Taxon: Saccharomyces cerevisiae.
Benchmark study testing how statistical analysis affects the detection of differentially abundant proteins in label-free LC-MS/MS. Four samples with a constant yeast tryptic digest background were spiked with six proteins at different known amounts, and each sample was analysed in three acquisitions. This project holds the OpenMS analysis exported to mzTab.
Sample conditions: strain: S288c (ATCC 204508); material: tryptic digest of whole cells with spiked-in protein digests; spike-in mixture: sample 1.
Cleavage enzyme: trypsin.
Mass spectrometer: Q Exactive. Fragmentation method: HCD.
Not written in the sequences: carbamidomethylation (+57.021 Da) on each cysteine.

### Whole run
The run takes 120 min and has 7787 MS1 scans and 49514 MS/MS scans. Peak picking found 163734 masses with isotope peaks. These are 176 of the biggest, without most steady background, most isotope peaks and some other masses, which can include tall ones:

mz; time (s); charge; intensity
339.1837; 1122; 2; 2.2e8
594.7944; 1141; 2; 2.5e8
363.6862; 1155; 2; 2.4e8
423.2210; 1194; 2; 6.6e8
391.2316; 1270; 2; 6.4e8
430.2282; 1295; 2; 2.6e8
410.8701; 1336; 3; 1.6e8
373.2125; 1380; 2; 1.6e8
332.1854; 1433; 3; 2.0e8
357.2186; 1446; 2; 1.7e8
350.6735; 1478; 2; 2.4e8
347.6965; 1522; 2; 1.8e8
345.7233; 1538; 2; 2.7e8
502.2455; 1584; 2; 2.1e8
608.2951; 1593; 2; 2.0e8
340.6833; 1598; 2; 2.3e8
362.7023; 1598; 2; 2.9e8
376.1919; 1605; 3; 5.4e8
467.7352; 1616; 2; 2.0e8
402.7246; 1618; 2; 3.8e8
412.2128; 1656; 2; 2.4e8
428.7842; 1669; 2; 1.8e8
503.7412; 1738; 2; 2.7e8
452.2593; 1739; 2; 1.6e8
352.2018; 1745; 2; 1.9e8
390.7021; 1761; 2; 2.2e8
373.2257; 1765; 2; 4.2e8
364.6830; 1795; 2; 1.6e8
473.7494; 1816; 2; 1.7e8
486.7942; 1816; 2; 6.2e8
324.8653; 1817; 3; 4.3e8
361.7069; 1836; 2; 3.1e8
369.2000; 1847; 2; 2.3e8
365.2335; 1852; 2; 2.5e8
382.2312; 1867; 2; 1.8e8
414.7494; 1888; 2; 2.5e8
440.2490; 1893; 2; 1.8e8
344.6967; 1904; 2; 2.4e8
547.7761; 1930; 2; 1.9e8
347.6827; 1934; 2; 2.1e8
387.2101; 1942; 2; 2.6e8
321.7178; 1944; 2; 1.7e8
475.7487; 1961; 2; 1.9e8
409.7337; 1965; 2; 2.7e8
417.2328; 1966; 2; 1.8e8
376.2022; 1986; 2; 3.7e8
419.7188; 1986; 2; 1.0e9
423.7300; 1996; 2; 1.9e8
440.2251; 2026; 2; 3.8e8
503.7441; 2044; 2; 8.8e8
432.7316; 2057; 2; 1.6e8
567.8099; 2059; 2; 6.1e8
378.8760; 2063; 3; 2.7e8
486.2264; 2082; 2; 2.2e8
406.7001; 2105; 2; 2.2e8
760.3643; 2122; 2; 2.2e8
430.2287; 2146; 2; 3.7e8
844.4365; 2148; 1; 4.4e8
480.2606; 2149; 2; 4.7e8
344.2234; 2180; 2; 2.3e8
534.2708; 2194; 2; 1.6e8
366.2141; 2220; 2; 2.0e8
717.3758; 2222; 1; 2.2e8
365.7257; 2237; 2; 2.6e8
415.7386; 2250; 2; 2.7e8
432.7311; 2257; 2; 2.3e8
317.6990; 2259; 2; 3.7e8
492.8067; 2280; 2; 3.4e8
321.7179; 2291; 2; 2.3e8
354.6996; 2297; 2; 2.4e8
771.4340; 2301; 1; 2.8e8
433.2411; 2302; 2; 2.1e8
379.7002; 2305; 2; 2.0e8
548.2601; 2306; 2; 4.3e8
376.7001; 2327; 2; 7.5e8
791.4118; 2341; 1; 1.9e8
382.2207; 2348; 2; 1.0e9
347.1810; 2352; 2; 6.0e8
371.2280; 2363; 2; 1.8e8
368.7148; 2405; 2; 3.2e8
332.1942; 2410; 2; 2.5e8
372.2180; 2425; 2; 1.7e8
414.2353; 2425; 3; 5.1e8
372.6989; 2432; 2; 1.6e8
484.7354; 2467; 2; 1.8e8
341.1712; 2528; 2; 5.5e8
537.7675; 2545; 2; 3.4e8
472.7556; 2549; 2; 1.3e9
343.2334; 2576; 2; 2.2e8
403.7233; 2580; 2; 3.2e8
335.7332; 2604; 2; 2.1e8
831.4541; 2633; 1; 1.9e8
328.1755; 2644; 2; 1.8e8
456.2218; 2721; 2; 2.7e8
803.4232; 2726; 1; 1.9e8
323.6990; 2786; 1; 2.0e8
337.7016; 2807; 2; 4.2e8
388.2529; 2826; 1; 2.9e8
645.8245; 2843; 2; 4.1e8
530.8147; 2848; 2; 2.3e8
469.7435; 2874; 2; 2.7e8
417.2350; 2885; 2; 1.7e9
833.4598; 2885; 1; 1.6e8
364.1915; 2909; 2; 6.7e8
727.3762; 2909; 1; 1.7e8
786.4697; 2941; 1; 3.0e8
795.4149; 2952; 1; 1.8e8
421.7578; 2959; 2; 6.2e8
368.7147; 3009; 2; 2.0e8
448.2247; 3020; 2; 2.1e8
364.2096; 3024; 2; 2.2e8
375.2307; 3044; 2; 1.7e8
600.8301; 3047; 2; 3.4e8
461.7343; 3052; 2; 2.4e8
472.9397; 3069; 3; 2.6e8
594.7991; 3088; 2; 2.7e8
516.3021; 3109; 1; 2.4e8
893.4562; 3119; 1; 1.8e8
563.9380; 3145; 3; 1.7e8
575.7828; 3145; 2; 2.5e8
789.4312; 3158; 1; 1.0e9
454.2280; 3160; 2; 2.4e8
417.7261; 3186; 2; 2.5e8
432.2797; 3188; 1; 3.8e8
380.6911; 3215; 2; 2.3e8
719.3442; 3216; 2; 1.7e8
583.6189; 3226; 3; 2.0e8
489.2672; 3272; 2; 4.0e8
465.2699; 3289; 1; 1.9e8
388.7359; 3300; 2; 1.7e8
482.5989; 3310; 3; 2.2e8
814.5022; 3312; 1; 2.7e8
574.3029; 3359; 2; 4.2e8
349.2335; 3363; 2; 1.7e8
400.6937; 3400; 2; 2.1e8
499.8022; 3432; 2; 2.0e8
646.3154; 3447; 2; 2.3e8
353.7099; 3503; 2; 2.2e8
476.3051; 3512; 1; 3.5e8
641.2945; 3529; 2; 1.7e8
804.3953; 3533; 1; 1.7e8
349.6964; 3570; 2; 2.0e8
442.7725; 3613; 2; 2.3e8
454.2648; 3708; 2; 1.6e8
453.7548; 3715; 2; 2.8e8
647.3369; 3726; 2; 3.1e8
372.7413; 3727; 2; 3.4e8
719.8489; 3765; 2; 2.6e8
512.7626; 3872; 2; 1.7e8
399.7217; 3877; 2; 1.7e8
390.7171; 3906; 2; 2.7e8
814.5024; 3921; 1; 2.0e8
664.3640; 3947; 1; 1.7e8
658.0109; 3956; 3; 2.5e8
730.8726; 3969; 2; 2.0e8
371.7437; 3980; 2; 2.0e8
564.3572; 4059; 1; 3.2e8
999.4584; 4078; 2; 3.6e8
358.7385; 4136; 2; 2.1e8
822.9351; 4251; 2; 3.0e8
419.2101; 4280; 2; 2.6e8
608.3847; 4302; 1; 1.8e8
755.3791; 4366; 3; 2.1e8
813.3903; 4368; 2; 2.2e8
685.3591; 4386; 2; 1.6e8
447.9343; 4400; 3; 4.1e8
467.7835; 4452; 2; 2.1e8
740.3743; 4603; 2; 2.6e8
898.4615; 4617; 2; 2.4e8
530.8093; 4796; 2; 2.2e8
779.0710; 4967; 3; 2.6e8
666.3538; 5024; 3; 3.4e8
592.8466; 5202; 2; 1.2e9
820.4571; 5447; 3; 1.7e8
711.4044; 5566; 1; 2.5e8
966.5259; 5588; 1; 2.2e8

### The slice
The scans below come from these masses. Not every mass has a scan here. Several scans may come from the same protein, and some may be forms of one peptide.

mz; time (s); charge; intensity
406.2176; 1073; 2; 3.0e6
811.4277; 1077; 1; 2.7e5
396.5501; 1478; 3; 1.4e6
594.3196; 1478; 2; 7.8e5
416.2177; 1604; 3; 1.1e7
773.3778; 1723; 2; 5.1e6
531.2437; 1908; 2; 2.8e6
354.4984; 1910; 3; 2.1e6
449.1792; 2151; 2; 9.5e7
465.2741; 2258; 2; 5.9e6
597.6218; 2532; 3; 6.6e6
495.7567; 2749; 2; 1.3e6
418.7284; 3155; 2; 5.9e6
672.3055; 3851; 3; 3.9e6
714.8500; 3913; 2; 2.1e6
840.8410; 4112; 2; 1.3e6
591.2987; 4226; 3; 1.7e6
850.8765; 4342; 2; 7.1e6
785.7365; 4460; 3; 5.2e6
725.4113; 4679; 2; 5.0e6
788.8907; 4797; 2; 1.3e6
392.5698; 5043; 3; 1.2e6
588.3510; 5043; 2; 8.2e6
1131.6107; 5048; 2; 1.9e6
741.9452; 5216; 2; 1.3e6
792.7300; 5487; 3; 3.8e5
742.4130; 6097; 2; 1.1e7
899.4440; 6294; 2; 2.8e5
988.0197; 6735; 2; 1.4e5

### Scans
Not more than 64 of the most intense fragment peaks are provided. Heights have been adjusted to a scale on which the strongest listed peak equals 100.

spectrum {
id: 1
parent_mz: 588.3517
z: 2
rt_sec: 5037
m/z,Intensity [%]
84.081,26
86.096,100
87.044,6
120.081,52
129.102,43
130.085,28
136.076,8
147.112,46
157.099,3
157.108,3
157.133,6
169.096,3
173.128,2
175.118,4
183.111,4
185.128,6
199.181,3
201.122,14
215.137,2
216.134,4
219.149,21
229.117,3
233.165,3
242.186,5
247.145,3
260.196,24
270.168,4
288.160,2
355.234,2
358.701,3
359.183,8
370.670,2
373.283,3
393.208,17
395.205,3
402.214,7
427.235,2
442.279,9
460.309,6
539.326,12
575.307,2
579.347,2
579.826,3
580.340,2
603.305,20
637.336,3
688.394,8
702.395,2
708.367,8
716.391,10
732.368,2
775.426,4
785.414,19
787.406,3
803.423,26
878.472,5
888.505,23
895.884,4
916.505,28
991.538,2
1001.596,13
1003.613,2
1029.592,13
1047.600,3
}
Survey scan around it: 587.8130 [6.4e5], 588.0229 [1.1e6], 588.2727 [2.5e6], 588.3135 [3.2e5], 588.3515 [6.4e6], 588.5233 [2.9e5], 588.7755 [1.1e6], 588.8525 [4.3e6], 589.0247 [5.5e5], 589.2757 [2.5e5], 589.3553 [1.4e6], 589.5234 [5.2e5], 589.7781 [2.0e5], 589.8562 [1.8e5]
Ranking:
1. RAMPFISLLK | 99%
Explained peaks: 84.081: imm K-NH3, 86.096: imm L/I, 120.081: imm F, 129.102: y1-H2O, 130.085: y1-NH3, 147.112: y1, 173.128: internal IS-CO, 183.111: internal IS-H2O, 201.122: internal IS, 242.186: y2-H2O, 260.196: y2, 358.701: b6^2, 359.183: b3, 373.283: y3, 393.208: b7-H2O^2, 402.214: b7^2, 460.309: y4, 575.307: a5, 579.347: p-H2O^2, 603.305: b5, 688.394: a6, 716.391: b6, 775.426: a7, 785.414: b7-H2O, 803.423: b7, 888.505: a8, 916.505: b8, 1001.596: y9-H2O, 1029.592: b9

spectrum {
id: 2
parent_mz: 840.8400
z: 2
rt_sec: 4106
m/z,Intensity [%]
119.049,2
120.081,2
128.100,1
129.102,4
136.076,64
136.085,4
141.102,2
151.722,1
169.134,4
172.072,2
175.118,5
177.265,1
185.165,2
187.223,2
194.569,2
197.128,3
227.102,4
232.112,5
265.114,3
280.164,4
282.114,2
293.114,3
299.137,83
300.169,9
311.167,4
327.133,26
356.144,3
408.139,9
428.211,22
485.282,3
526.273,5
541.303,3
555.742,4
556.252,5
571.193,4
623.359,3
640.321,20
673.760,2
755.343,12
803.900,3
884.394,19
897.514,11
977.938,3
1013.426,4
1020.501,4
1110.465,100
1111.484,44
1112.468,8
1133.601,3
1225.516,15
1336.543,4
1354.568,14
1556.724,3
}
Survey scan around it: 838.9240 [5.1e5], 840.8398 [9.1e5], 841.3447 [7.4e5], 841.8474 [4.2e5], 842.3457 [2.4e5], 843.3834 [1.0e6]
Ranking:
1. YYEDPEEDNFGFR | 99%
Explained peaks: 120.081: imm F, 136.076: imm Y, 175.118: y1, 227.102: internal PE, 265.114: internal YE-CO, 293.114: internal YE, 299.137: a2, 327.133: b2, 356.144: internal PEE, 408.139: internal YED, 526.273: y4, 555.742: y9^2, 571.193: b4, 640.321: y5, 755.343: y6, 884.394: y7, 1013.426: y8, 1110.465: y9, 1225.516: y10, 1336.543: y11-H2O, 1354.568: y11

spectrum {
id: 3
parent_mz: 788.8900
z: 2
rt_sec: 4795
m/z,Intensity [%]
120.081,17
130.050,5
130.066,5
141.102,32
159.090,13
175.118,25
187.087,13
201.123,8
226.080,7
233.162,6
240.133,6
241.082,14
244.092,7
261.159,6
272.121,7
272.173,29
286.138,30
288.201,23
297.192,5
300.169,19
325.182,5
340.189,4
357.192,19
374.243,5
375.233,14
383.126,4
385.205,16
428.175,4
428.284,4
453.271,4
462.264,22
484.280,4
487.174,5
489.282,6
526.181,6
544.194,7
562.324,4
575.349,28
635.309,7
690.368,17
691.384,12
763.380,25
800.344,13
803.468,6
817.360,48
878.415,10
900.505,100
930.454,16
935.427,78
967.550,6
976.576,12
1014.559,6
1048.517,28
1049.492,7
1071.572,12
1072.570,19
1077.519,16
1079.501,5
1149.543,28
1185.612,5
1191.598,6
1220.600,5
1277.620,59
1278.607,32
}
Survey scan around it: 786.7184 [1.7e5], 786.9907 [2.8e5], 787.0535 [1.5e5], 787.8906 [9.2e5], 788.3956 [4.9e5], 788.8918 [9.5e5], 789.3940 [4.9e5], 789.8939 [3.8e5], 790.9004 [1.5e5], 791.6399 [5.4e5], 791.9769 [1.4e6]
Ranking:
1. LWGATIGDQSMELR | 99%
Explained peaks: 159.090: imm W, 175.118: y1, 272.173: a2, 286.138: internal IGD, 288.201: y2, 300.169: b2, 357.192: b3, 635.309: y5, 763.380: y6, 878.415: y7, 935.427: y8, 1048.517: y9, 1149.543: y10, 1220.600: y11, 1277.620: y12

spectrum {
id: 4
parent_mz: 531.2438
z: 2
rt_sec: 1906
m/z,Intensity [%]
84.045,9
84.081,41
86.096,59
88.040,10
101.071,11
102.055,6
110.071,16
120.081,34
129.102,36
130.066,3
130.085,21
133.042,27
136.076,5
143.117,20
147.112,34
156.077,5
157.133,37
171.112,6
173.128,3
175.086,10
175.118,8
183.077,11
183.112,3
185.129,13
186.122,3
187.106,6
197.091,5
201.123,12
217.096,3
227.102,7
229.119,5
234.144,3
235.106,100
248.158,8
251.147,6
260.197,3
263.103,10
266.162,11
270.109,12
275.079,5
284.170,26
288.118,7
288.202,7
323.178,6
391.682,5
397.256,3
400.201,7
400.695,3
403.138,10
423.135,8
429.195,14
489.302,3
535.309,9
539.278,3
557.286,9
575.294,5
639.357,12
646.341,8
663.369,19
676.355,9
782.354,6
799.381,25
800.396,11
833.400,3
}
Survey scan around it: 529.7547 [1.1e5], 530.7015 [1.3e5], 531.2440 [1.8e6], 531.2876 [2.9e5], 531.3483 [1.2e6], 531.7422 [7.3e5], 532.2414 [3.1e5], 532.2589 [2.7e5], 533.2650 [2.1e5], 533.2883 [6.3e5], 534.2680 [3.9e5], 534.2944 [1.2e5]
Ranking:
1. DFCNQIHK | 99%
Explained peaks: 84.045: imm Q-NH3, 84.081: imm K-NH3, 86.096: imm L/I, 88.040: a1, 101.071: imm Q, 110.071: imm H, 120.081: imm F, 129.102: y1-H2O, 130.085: y1-NH3, 133.042: imm C(cam), 147.112: y1, 235.106: a2, 263.103: b2, 266.162: y2-H2O, 275.079: internal CN, 284.170: y2, 391.682: y6-NH3^2, 397.256: y3, 400.201: y6^2, 403.138: internal CNQ, 423.135: b3, 639.357: y5, 782.354: y6-NH3, 799.381: y6

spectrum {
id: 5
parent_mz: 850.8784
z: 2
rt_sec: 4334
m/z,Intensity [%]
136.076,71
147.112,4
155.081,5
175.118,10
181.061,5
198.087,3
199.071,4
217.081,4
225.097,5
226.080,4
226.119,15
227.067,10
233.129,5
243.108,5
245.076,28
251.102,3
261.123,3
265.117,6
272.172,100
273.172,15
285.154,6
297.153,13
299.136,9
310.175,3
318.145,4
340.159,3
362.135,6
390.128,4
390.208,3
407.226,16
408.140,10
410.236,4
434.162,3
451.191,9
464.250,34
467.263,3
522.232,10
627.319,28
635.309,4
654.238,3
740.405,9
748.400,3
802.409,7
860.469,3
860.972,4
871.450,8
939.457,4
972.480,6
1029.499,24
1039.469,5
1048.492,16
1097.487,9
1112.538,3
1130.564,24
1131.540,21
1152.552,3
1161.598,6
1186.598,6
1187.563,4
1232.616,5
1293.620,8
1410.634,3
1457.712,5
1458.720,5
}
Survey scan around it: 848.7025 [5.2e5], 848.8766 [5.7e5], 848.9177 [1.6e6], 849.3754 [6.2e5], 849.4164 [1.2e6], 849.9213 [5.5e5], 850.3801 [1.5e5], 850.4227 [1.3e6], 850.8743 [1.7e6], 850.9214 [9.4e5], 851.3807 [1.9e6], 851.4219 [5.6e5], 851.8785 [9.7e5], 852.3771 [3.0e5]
Ranking:
1. EDYYTGTMIYGPYK | 99%
Explained peaks: 136.076: imm Y, 147.112: y1, 155.081: internal GP, 217.081: a2, 227.067: b2-H2O, 233.129: internal PY-CO, 245.076: b2, 261.123: internal PY, 265.117: internal YT, 310.175: y2, 318.145: internal YGP, 390.128: b3-H2O, 390.208: y3-NH3, 407.226: y3, 408.140: b3, 464.250: y4, 627.319: y5, 654.238: b5-H2O, 740.405: y6, 871.450: y7, 972.480: y8, 1029.499: y9, 1112.538: y10-H2O, 1130.564: y10, 1293.620: y11

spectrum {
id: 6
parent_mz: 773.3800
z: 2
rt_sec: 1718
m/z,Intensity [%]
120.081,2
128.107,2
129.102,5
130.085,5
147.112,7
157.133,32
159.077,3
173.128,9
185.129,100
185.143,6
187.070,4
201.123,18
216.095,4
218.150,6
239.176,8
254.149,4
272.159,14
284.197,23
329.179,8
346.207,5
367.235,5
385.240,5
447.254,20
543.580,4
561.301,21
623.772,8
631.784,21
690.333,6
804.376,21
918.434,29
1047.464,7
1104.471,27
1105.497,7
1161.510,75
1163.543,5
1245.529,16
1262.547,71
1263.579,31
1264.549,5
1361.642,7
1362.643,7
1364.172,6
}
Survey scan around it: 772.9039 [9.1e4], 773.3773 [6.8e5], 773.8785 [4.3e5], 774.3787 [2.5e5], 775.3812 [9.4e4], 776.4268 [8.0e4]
Ranking:
1. IAVTGGENNENTQAK | 99%
Explained peaks: 129.102: y1-H2O, 130.085: y1-NH3, 147.112: y1, 157.133: a2, 159.077: internal TG, 185.129: b2, 187.070: internal GE, 201.123: y2-NH3, 216.095: internal NT, 218.150: y2, 254.149: internal AVT-H2O, 272.159: internal AVT, 284.197: b3, 329.179: y3-NH3, 346.207: y3, 367.235: b4-H2O, 385.240: b4, 447.254: y4, 561.301: y5, 631.784: y12^2, 690.333: y6, 804.376: y7, 918.434: y8, 1047.464: y9, 1104.471: y10, 1161.510: y11, 1245.529: y12-NH3, 1262.547: y12, 1361.642: y13, 1362.643: y13+i

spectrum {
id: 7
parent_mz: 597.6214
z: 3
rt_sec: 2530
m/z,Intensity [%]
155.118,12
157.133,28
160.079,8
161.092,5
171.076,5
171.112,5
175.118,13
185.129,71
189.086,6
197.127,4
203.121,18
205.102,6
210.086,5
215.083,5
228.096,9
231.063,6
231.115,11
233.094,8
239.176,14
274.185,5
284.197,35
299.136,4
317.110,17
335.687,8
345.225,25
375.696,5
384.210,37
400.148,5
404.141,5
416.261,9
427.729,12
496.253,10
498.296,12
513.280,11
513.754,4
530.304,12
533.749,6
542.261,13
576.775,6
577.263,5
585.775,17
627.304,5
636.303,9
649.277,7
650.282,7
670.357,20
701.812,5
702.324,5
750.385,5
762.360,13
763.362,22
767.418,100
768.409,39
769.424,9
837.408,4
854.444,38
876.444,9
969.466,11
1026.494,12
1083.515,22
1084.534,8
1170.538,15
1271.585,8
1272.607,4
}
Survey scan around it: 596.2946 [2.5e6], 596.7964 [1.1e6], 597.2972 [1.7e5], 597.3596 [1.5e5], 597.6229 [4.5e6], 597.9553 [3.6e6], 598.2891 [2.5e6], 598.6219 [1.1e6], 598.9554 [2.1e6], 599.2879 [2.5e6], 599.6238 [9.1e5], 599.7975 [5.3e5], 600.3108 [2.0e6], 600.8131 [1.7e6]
Ranking:
1. ITQAMYGGLMSTRAQY | 40%
Explained peaks: 197.127: b2-H2O, 513.754: y9^2, 533.749: y10-NH3^2, 542.261: y10^2, 969.466: y8, 1026.494: y9, 1083.515: y10

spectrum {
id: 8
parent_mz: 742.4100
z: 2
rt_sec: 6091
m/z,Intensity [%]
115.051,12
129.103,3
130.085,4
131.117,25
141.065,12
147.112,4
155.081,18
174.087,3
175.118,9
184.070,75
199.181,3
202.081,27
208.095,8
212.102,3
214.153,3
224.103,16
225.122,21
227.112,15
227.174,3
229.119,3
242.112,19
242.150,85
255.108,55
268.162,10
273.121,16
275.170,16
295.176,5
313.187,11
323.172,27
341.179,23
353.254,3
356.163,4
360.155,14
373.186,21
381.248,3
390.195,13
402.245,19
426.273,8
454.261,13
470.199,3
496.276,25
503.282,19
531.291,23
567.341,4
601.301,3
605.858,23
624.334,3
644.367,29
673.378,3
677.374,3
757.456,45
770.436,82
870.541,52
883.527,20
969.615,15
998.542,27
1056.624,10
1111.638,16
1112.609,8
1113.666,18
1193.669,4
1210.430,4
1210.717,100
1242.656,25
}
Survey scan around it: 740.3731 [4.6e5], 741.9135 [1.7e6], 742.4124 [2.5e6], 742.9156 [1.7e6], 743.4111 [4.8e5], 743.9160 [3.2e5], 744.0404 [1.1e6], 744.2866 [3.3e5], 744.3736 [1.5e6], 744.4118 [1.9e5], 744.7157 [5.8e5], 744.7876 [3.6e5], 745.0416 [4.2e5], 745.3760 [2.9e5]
Ranking:
1. IQMLDLPGIIDGAK | 99%
Explained peaks: 129.103: y1-H2O, 130.085: y1-NH3, 147.112: y1, 214.153: a2, 225.122: b2-NH3, 242.150: b2, 268.162: internal LPG, 275.170: y3, 356.163: b3-NH3, 360.155: internal MLD, 373.186: b3, 381.248: internal LPGI, 390.195: y4, 496.276: internal PGIID, 503.282: y5, 601.301: b5, 673.378: y7, 770.436: y8, 883.527: y9, 998.542: y10, 1111.638: y11, 1242.656: y12

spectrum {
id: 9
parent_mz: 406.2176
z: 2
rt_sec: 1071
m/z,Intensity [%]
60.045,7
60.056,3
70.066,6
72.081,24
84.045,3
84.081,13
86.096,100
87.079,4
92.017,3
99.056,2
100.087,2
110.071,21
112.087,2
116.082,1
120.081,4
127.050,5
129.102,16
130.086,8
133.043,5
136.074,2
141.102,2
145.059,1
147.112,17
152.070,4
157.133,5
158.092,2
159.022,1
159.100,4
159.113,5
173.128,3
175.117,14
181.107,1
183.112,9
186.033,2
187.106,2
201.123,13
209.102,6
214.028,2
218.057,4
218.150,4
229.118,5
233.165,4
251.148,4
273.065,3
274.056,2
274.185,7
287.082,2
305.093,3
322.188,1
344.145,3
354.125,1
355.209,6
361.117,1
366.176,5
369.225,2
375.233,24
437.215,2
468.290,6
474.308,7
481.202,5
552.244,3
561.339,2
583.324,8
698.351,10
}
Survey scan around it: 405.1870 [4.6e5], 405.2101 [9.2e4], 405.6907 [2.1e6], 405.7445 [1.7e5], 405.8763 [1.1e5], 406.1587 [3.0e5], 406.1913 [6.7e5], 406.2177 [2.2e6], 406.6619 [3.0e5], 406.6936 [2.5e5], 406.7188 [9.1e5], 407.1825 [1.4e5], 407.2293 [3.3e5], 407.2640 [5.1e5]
Ranking:
1. LDDLHAK | 99%
Explained peaks: 84.081: imm K-NH3, 86.096: imm L/I, 110.071: imm H, 129.102: y1-H2O, 130.086: y1-NH3, 147.112: y1, 181.107: internal HA-CO, 201.123: a2, 209.102: internal HA, 218.150: y2, 229.118: b2, 251.148: internal LH, 322.188: internal LHA, 344.145: b3, 355.209: y3, 366.176: internal DLH, 437.215: internal DLHA, 468.290: y4, 481.202: internal DDLH, 583.324: y5, 698.351: y6

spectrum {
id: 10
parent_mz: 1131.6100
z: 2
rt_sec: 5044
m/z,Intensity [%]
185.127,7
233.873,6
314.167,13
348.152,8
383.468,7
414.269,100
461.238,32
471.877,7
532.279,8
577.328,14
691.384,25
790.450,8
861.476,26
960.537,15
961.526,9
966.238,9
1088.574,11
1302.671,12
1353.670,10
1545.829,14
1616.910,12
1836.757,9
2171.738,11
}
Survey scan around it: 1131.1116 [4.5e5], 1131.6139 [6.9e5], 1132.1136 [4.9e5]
Ranking: no reliable match

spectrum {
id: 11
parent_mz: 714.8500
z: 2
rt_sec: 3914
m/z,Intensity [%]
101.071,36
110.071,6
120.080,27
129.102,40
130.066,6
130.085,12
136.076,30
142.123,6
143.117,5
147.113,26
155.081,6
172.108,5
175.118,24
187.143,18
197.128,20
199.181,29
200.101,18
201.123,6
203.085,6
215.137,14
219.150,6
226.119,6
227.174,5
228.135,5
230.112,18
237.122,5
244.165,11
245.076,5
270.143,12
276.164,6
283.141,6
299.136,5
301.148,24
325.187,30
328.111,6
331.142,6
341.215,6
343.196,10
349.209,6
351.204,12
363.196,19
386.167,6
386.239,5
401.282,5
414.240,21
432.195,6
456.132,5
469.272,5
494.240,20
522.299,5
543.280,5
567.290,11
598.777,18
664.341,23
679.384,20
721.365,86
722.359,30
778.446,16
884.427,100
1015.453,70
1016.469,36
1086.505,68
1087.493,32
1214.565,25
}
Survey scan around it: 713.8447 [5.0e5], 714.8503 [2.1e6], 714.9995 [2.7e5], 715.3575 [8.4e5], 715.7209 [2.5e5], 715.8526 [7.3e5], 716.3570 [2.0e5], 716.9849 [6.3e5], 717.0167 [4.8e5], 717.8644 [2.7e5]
Ranking:
1. ITQAMYGGLMSTR | 99%
Explained peaks: 101.071: imm Q, 136.076: imm Y, 172.108: internal QA-CO, 175.118: y1, 187.143: a2, 197.128: b2-H2O, 200.101: internal QA, 203.085: internal AM, 215.137: b2, 228.135: internal GGL, 230.112: internal TQ, 276.164: y2, 283.141: internal TQA-H2O, 301.148: internal TQA, 325.187: b3-H2O, 331.142: internal QAM, 343.196: b3, 363.196: y3, 386.239: a4, 414.240: b4, 494.240: y4, 598.777: y11-H2O^2, 664.341: y6, 721.365: y7, 884.427: y8, 1015.453: y9, 1086.505: y10, 1214.565: y11

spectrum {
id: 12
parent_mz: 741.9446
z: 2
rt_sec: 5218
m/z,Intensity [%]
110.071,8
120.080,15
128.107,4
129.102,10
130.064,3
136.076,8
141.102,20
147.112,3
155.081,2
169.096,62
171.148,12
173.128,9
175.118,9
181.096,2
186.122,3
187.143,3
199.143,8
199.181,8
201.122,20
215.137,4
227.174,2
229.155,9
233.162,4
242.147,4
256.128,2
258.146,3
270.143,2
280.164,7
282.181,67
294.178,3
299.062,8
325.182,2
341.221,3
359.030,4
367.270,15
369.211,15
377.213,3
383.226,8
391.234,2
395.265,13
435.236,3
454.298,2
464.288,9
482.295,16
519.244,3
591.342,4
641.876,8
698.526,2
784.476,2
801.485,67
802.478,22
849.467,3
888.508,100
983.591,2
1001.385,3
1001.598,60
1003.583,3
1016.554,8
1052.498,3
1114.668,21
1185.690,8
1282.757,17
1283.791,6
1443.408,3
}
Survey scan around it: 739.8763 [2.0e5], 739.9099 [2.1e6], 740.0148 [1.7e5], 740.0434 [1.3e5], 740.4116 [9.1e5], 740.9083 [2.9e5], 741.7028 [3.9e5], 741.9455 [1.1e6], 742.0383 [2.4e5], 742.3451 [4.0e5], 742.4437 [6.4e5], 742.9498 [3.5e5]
Ranking:
1. VTPALISPITITTR | 99%
Explained peaks: 141.102: internal PA-CO, 169.096: internal PA, 173.128: a2, 175.118: y1, 187.143: internal IT-CO, 199.181: internal LI-CO, 201.122: b2, 215.137: internal IT, 227.174: internal LI, 270.143: internal TPA, 280.164: b3-H2O, 282.181: internal PAL, 369.211: b4, 377.213: y3, 383.226: internal TPAL, 395.265: internal PALI, 454.298: a5, 464.288: b5-H2O, 482.295: b5, 591.342: y5, 641.876: y12^2, 801.485: y7, 888.508: y8, 983.591: y9-H2O, 1001.598: y9, 1114.668: y10, 1282.757: y12

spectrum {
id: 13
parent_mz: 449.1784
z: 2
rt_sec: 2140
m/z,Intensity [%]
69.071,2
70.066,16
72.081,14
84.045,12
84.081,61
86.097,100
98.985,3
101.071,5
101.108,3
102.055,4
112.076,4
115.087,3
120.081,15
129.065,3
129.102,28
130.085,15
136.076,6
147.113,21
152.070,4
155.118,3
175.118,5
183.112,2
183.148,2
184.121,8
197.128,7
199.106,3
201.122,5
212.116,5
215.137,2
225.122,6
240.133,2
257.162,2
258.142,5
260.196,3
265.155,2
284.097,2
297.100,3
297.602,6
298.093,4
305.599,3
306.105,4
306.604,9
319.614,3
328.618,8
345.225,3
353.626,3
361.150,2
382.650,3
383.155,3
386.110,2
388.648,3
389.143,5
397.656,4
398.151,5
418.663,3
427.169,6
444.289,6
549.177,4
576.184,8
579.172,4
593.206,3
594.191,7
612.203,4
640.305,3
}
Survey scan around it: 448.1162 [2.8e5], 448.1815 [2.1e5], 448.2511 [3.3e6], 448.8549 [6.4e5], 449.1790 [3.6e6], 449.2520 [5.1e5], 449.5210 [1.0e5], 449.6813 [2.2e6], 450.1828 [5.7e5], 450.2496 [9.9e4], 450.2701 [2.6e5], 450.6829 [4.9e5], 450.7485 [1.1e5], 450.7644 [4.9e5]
Ranking: unassigned

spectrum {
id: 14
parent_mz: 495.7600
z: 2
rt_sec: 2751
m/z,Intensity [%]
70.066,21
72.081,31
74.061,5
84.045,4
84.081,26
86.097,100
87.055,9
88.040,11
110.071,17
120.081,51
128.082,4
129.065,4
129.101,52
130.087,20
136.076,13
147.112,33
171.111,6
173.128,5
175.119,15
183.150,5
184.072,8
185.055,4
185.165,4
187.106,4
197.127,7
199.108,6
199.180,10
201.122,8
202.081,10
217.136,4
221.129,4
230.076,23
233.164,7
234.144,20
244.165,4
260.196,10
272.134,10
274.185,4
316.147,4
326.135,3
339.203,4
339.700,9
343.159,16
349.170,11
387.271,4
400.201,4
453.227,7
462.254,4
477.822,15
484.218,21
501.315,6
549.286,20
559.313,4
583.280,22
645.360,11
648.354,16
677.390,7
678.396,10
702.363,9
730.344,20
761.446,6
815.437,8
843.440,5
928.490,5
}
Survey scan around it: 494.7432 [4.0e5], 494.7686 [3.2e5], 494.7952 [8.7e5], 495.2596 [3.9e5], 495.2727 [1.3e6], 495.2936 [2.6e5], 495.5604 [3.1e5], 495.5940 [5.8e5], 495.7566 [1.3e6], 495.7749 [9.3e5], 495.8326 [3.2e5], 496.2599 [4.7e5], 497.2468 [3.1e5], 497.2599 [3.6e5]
Ranking:
1. NDLVSIDSK | 99%
Explained peaks: 72.081: imm V, 84.081: imm K-NH3, 86.097: imm L/I, 87.055: a1, 88.040: imm D, 129.101: y1-H2O, 130.087: y1-NH3, 147.112: y1, 202.081: a2, 230.076: b2, 234.144: y2, 316.147: internal SID, 326.135: b3-NH3, 343.159: b3, 349.170: y3, 462.254: y4, 549.286: y5, 648.354: y6

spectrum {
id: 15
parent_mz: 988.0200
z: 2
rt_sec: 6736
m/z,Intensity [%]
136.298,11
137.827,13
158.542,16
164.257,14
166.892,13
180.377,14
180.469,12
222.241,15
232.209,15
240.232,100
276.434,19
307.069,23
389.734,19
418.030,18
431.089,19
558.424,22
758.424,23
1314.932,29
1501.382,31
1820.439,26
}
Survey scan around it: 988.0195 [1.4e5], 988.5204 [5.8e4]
Ranking: not identified

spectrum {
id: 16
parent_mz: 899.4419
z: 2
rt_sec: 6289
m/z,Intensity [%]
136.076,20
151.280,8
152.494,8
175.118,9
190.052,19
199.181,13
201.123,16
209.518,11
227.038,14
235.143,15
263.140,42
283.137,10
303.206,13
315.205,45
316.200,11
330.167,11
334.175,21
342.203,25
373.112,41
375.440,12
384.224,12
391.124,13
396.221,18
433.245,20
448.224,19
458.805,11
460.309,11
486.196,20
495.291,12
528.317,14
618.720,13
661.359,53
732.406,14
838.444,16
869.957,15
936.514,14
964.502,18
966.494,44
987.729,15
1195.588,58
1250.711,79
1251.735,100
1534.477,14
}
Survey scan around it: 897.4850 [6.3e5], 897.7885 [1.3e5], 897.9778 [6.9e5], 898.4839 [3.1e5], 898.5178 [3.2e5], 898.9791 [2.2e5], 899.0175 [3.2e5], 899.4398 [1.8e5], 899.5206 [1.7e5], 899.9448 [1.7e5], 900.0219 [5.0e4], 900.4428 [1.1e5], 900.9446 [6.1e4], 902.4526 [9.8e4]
Ranking:
1. [Acetyl]-M[Oxidation]NSLVTQYAAPLFER | 99%
Explained peaks: 136.076: imm Y, 175.118: y1, 190.052: b1, 373.112: b3-H2O, 391.124: b3, 486.196: b4-H2O, 661.359: y5, 966.494: y8, 1195.588: y10

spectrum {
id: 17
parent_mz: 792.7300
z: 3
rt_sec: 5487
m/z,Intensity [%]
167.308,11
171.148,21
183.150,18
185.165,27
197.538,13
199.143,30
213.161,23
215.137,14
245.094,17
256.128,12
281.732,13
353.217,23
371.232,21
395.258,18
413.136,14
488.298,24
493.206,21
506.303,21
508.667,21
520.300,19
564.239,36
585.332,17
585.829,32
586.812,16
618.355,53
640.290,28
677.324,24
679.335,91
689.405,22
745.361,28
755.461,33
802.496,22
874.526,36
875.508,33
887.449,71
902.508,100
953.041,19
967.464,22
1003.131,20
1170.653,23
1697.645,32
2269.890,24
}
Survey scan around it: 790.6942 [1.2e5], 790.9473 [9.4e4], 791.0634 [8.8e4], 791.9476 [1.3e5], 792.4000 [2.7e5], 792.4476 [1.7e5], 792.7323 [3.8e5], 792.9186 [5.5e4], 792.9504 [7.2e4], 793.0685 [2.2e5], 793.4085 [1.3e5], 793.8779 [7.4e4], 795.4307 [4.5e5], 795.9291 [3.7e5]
Ranking:
1. RALFPLGFHCTGMPILACADK as its M+1 isotope | 90%
Explained peaks: 488.298: b4, 493.206: y4, 520.300: b9^2, 564.239: y5, 677.324: y6, 679.335: b12^2, 755.461: b7, 874.526: a8, 887.449: y8, 902.508: b8

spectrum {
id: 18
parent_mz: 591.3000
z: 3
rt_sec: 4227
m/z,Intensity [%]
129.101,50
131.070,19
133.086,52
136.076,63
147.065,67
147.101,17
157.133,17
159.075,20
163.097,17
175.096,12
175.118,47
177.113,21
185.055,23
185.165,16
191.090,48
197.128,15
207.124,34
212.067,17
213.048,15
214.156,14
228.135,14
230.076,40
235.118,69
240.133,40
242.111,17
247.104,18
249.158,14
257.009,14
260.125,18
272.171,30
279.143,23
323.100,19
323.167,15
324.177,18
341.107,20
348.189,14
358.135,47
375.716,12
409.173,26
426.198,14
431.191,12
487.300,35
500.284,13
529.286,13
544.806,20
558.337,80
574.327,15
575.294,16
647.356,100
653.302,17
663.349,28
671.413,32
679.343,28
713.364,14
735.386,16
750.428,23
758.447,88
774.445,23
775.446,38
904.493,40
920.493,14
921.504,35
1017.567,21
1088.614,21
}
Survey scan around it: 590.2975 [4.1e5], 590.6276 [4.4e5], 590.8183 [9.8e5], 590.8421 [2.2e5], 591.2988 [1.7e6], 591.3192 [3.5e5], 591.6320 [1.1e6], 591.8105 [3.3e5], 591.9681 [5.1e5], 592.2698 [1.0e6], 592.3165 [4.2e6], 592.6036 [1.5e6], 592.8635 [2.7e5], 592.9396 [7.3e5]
Ranking: unidentified

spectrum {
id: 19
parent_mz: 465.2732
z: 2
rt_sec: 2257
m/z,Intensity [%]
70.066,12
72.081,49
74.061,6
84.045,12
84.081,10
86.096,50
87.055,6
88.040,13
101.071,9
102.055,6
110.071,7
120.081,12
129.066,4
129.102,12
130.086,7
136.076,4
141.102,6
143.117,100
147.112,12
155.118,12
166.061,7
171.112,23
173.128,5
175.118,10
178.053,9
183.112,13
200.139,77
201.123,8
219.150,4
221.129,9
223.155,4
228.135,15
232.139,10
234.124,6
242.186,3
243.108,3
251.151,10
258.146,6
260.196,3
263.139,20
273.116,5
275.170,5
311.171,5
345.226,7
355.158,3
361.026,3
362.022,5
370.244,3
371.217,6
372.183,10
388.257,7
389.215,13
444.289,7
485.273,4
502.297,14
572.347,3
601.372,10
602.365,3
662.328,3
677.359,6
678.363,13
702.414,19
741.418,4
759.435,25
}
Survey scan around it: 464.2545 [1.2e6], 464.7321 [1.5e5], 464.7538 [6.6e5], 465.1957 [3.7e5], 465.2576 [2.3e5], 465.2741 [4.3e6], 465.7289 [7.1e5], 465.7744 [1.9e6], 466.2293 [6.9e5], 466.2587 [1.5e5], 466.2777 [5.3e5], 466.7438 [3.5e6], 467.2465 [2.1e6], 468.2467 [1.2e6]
Ranking:
1. AVGTNVQLK | 80%
2. AVGTVNQLK | 15%
3. NITVINQK | 5%
Explained peaks, taking the likeliest candidate: 72.081: imm V, 74.061: imm T, 84.045: imm Q-NH3, 84.081: imm K-NH3, 86.096: imm L/I, 87.055: imm N, 101.071: imm Q, 129.102: y1-H2O, 130.086: y1-NH3, 143.117: a2, 147.112: y1, 171.112: b2, 200.139: a3, 228.135: b3, 242.186: y2-H2O, 258.146: internal VGT, 260.196: y2, 311.171: b4-H2O, 370.244: y3-H2O, 371.217: y7-H2O^2, 388.257: y3, 601.372: y5, 702.414: y6, 741.418: y7-H2O, 759.435: y7

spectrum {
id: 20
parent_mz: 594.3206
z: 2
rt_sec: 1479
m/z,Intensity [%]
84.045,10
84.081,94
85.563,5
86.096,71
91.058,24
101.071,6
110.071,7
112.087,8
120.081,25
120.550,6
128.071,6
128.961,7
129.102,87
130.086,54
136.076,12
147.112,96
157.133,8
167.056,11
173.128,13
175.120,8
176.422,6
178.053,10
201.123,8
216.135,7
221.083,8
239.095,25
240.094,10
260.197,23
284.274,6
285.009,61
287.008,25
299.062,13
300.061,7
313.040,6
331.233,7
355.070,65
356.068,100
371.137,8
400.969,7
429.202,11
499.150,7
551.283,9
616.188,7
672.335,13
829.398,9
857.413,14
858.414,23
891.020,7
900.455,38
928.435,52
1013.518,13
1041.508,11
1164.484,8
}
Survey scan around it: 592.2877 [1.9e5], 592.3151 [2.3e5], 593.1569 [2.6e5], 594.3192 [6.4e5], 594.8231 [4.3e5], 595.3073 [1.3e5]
Ranking:
1. SIREGEGQALK | 98%
Explained peaks: 84.045: imm E-H2O, 84.081: imm K-NH3, 86.096: imm L/I, 101.071: imm Q, 112.087: imm R-NH3, 129.102: y1-H2O, 130.086: y1-NH3, 147.112: y1, 173.128: a2, 201.123: b2, 260.197: y2, 331.233: y3, 429.202: b8^2, 672.335: b6, 857.413: b8, 900.455: a9, 928.435: b9

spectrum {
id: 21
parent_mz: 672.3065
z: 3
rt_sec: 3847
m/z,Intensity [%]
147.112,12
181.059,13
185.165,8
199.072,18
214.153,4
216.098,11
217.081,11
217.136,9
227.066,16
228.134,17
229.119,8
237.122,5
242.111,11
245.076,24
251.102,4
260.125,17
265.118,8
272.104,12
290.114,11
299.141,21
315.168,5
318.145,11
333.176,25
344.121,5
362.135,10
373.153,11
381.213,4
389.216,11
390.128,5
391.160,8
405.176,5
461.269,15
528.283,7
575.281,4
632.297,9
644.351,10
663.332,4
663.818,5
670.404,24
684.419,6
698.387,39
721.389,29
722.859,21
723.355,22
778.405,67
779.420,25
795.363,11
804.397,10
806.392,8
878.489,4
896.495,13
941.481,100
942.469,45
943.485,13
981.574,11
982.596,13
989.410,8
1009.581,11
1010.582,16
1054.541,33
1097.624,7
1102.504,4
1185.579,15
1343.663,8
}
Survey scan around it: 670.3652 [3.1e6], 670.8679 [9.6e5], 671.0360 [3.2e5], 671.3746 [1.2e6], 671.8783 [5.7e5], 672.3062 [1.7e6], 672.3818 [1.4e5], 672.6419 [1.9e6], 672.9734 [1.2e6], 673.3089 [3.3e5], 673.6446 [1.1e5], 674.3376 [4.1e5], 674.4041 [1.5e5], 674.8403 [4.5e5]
Relative to scan 5, this peptide measures about 314.16 Da heavier. The peaks in common include that scan's b2 and y1. Moved by the same mass: that scan's y3 to 721.389 (y6 here), y4 to 778.405 (y7 here), y5 to 941.481 (y8 here), y6 to 1054.541 (y9 here), y7 to 1185.579 (y10 here).
Ranking:
1. EDYYTGTMIYGPYKGEK | 99%
Explained peaks: 147.112: y1, 217.081: a2, 227.066: b2-H2O, 237.122: internal YT-CO, 242.111: internal TGT-H2O, 245.076: b2, 260.125: internal TGT, 265.118: internal YT, 272.104: internal GTM-H2O, 290.114: internal GTM, 315.168: y3-H2O, 318.145: internal YGP, 333.176: y3, 389.216: internal PYK, 390.128: b3-H2O, 391.160: internal TGTM, 461.269: y4, 575.281: internal PYKGE, 663.332: y12-H2O^2, 663.818: y12-NH3^2, 721.389: y6, 722.859: y13^2, 723.355: y13^2+i, 778.405: y7, 804.397: y14^2, 941.481: y8, 1054.541: y9, 1185.579: y10, 1343.663: y12

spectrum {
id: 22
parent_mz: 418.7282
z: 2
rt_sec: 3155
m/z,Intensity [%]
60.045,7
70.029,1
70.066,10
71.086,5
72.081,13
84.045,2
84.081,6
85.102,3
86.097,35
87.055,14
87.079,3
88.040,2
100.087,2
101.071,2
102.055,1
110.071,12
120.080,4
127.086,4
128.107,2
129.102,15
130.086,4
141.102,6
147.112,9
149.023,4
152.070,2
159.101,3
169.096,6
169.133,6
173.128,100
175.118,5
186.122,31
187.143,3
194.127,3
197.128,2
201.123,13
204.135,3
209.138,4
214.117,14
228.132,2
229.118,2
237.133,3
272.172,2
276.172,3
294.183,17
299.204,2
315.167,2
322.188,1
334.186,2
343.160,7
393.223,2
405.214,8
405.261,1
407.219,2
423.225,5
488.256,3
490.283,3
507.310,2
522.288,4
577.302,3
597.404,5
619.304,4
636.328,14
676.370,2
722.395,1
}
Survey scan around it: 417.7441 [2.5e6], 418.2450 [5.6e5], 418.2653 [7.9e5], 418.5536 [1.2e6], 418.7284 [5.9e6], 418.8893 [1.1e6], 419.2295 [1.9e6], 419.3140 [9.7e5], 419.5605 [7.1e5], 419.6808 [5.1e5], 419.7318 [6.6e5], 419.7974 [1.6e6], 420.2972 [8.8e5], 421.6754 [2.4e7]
Ranking:
1. SLNVEFK | 99%
Explained peaks: 60.045: a1, 72.081: imm V, 84.045: imm E-H2O, 84.081: imm K-NH3, 86.097: imm L/I, 87.055: imm N, 102.055: imm E, 120.080: imm F, 129.102: y1-H2O, 130.086: y1-NH3, 147.112: y1, 173.128: a2, 186.122: internal NV-CO, 201.123: b2, 214.117: internal NV, 228.132: internal LN, 229.118: internal VE, 276.172: y2-H2O, 294.183: y2, 315.167: b3, 343.160: internal NVE, 405.214: y3-H2O, 423.225: y3, 522.288: y4, 619.304: y5-NH3, 636.328: y5

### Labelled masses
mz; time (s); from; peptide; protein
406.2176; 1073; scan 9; LDDLHAK; VAS1
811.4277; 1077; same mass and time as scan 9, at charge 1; LDDLHAK; VAS1
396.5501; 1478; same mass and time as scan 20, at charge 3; SIREGEGQALK; CDC60
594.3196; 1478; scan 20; SIREGEGQALK; CDC60
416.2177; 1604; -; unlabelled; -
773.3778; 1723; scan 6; IAVTGGENNENTQAK; IST2
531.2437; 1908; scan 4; DFCNQIHK; RBG1
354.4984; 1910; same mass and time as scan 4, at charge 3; DFCNQIHK; RBG1
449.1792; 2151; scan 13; unlabelled; -
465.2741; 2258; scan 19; AVGTNVQLK (uncertain); YER010C, if the peptide is right
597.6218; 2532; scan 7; ITQAMYGGLMSTRAQY (only a guess); YER010C, if the peptide is right
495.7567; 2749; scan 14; NDLVSIDSK; NVJ2
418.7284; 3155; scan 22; SLNVEFK; IST2
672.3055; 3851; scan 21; EDYYTGTMIYGPYKGEK; CDC60
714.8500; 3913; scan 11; ITQAMYGGLMSTR; YER010C
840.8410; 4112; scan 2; YYEDPEEDNFGFR; ISN1
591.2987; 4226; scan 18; unlabelled; -
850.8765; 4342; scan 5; EDYYTGTMIYGPYK; CDC60
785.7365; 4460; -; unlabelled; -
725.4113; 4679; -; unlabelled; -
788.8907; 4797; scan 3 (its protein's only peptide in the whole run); LWGATIGDQSMELR; DSE4 (rests on one peptide)
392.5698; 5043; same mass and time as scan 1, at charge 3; RAMPFISLLK; CDC60
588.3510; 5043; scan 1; RAMPFISLLK; CDC60
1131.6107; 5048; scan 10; unlabelled; -
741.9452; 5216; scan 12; VTPALISPITITTR; MNP1
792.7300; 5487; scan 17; RALFPLGFHCTGMPILACADK as its M+1 isotope; CDC60
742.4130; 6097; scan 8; IQMLDLPGIIDGAK; RBG1
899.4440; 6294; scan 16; [Acetyl]-M[Oxidation]NSLVTQYAAPLFER; ELO2
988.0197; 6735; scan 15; unlabelled; -

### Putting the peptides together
- Scans 1, 5, 17, 20 and 21: 5 peptides of Leucine--tRNA ligase, cytoplasmic (CDC60, P26637). These scans cover residues 96-116, 486-502, 921-931 and 993-1002 of its 1090 residues.
- Scans 4 and 8: 2 peptides of Ribosome-interacting GTPase 1 (RBG1, P39729). These scans cover residues 114-127 and 322-329 of its 369 residues.
- Scans 6 and 22: 2 peptides of Increased sodium tolerance protein 2 (IST2, P38250). These scans cover residues 26-32 and 802-816 of its 946 residues.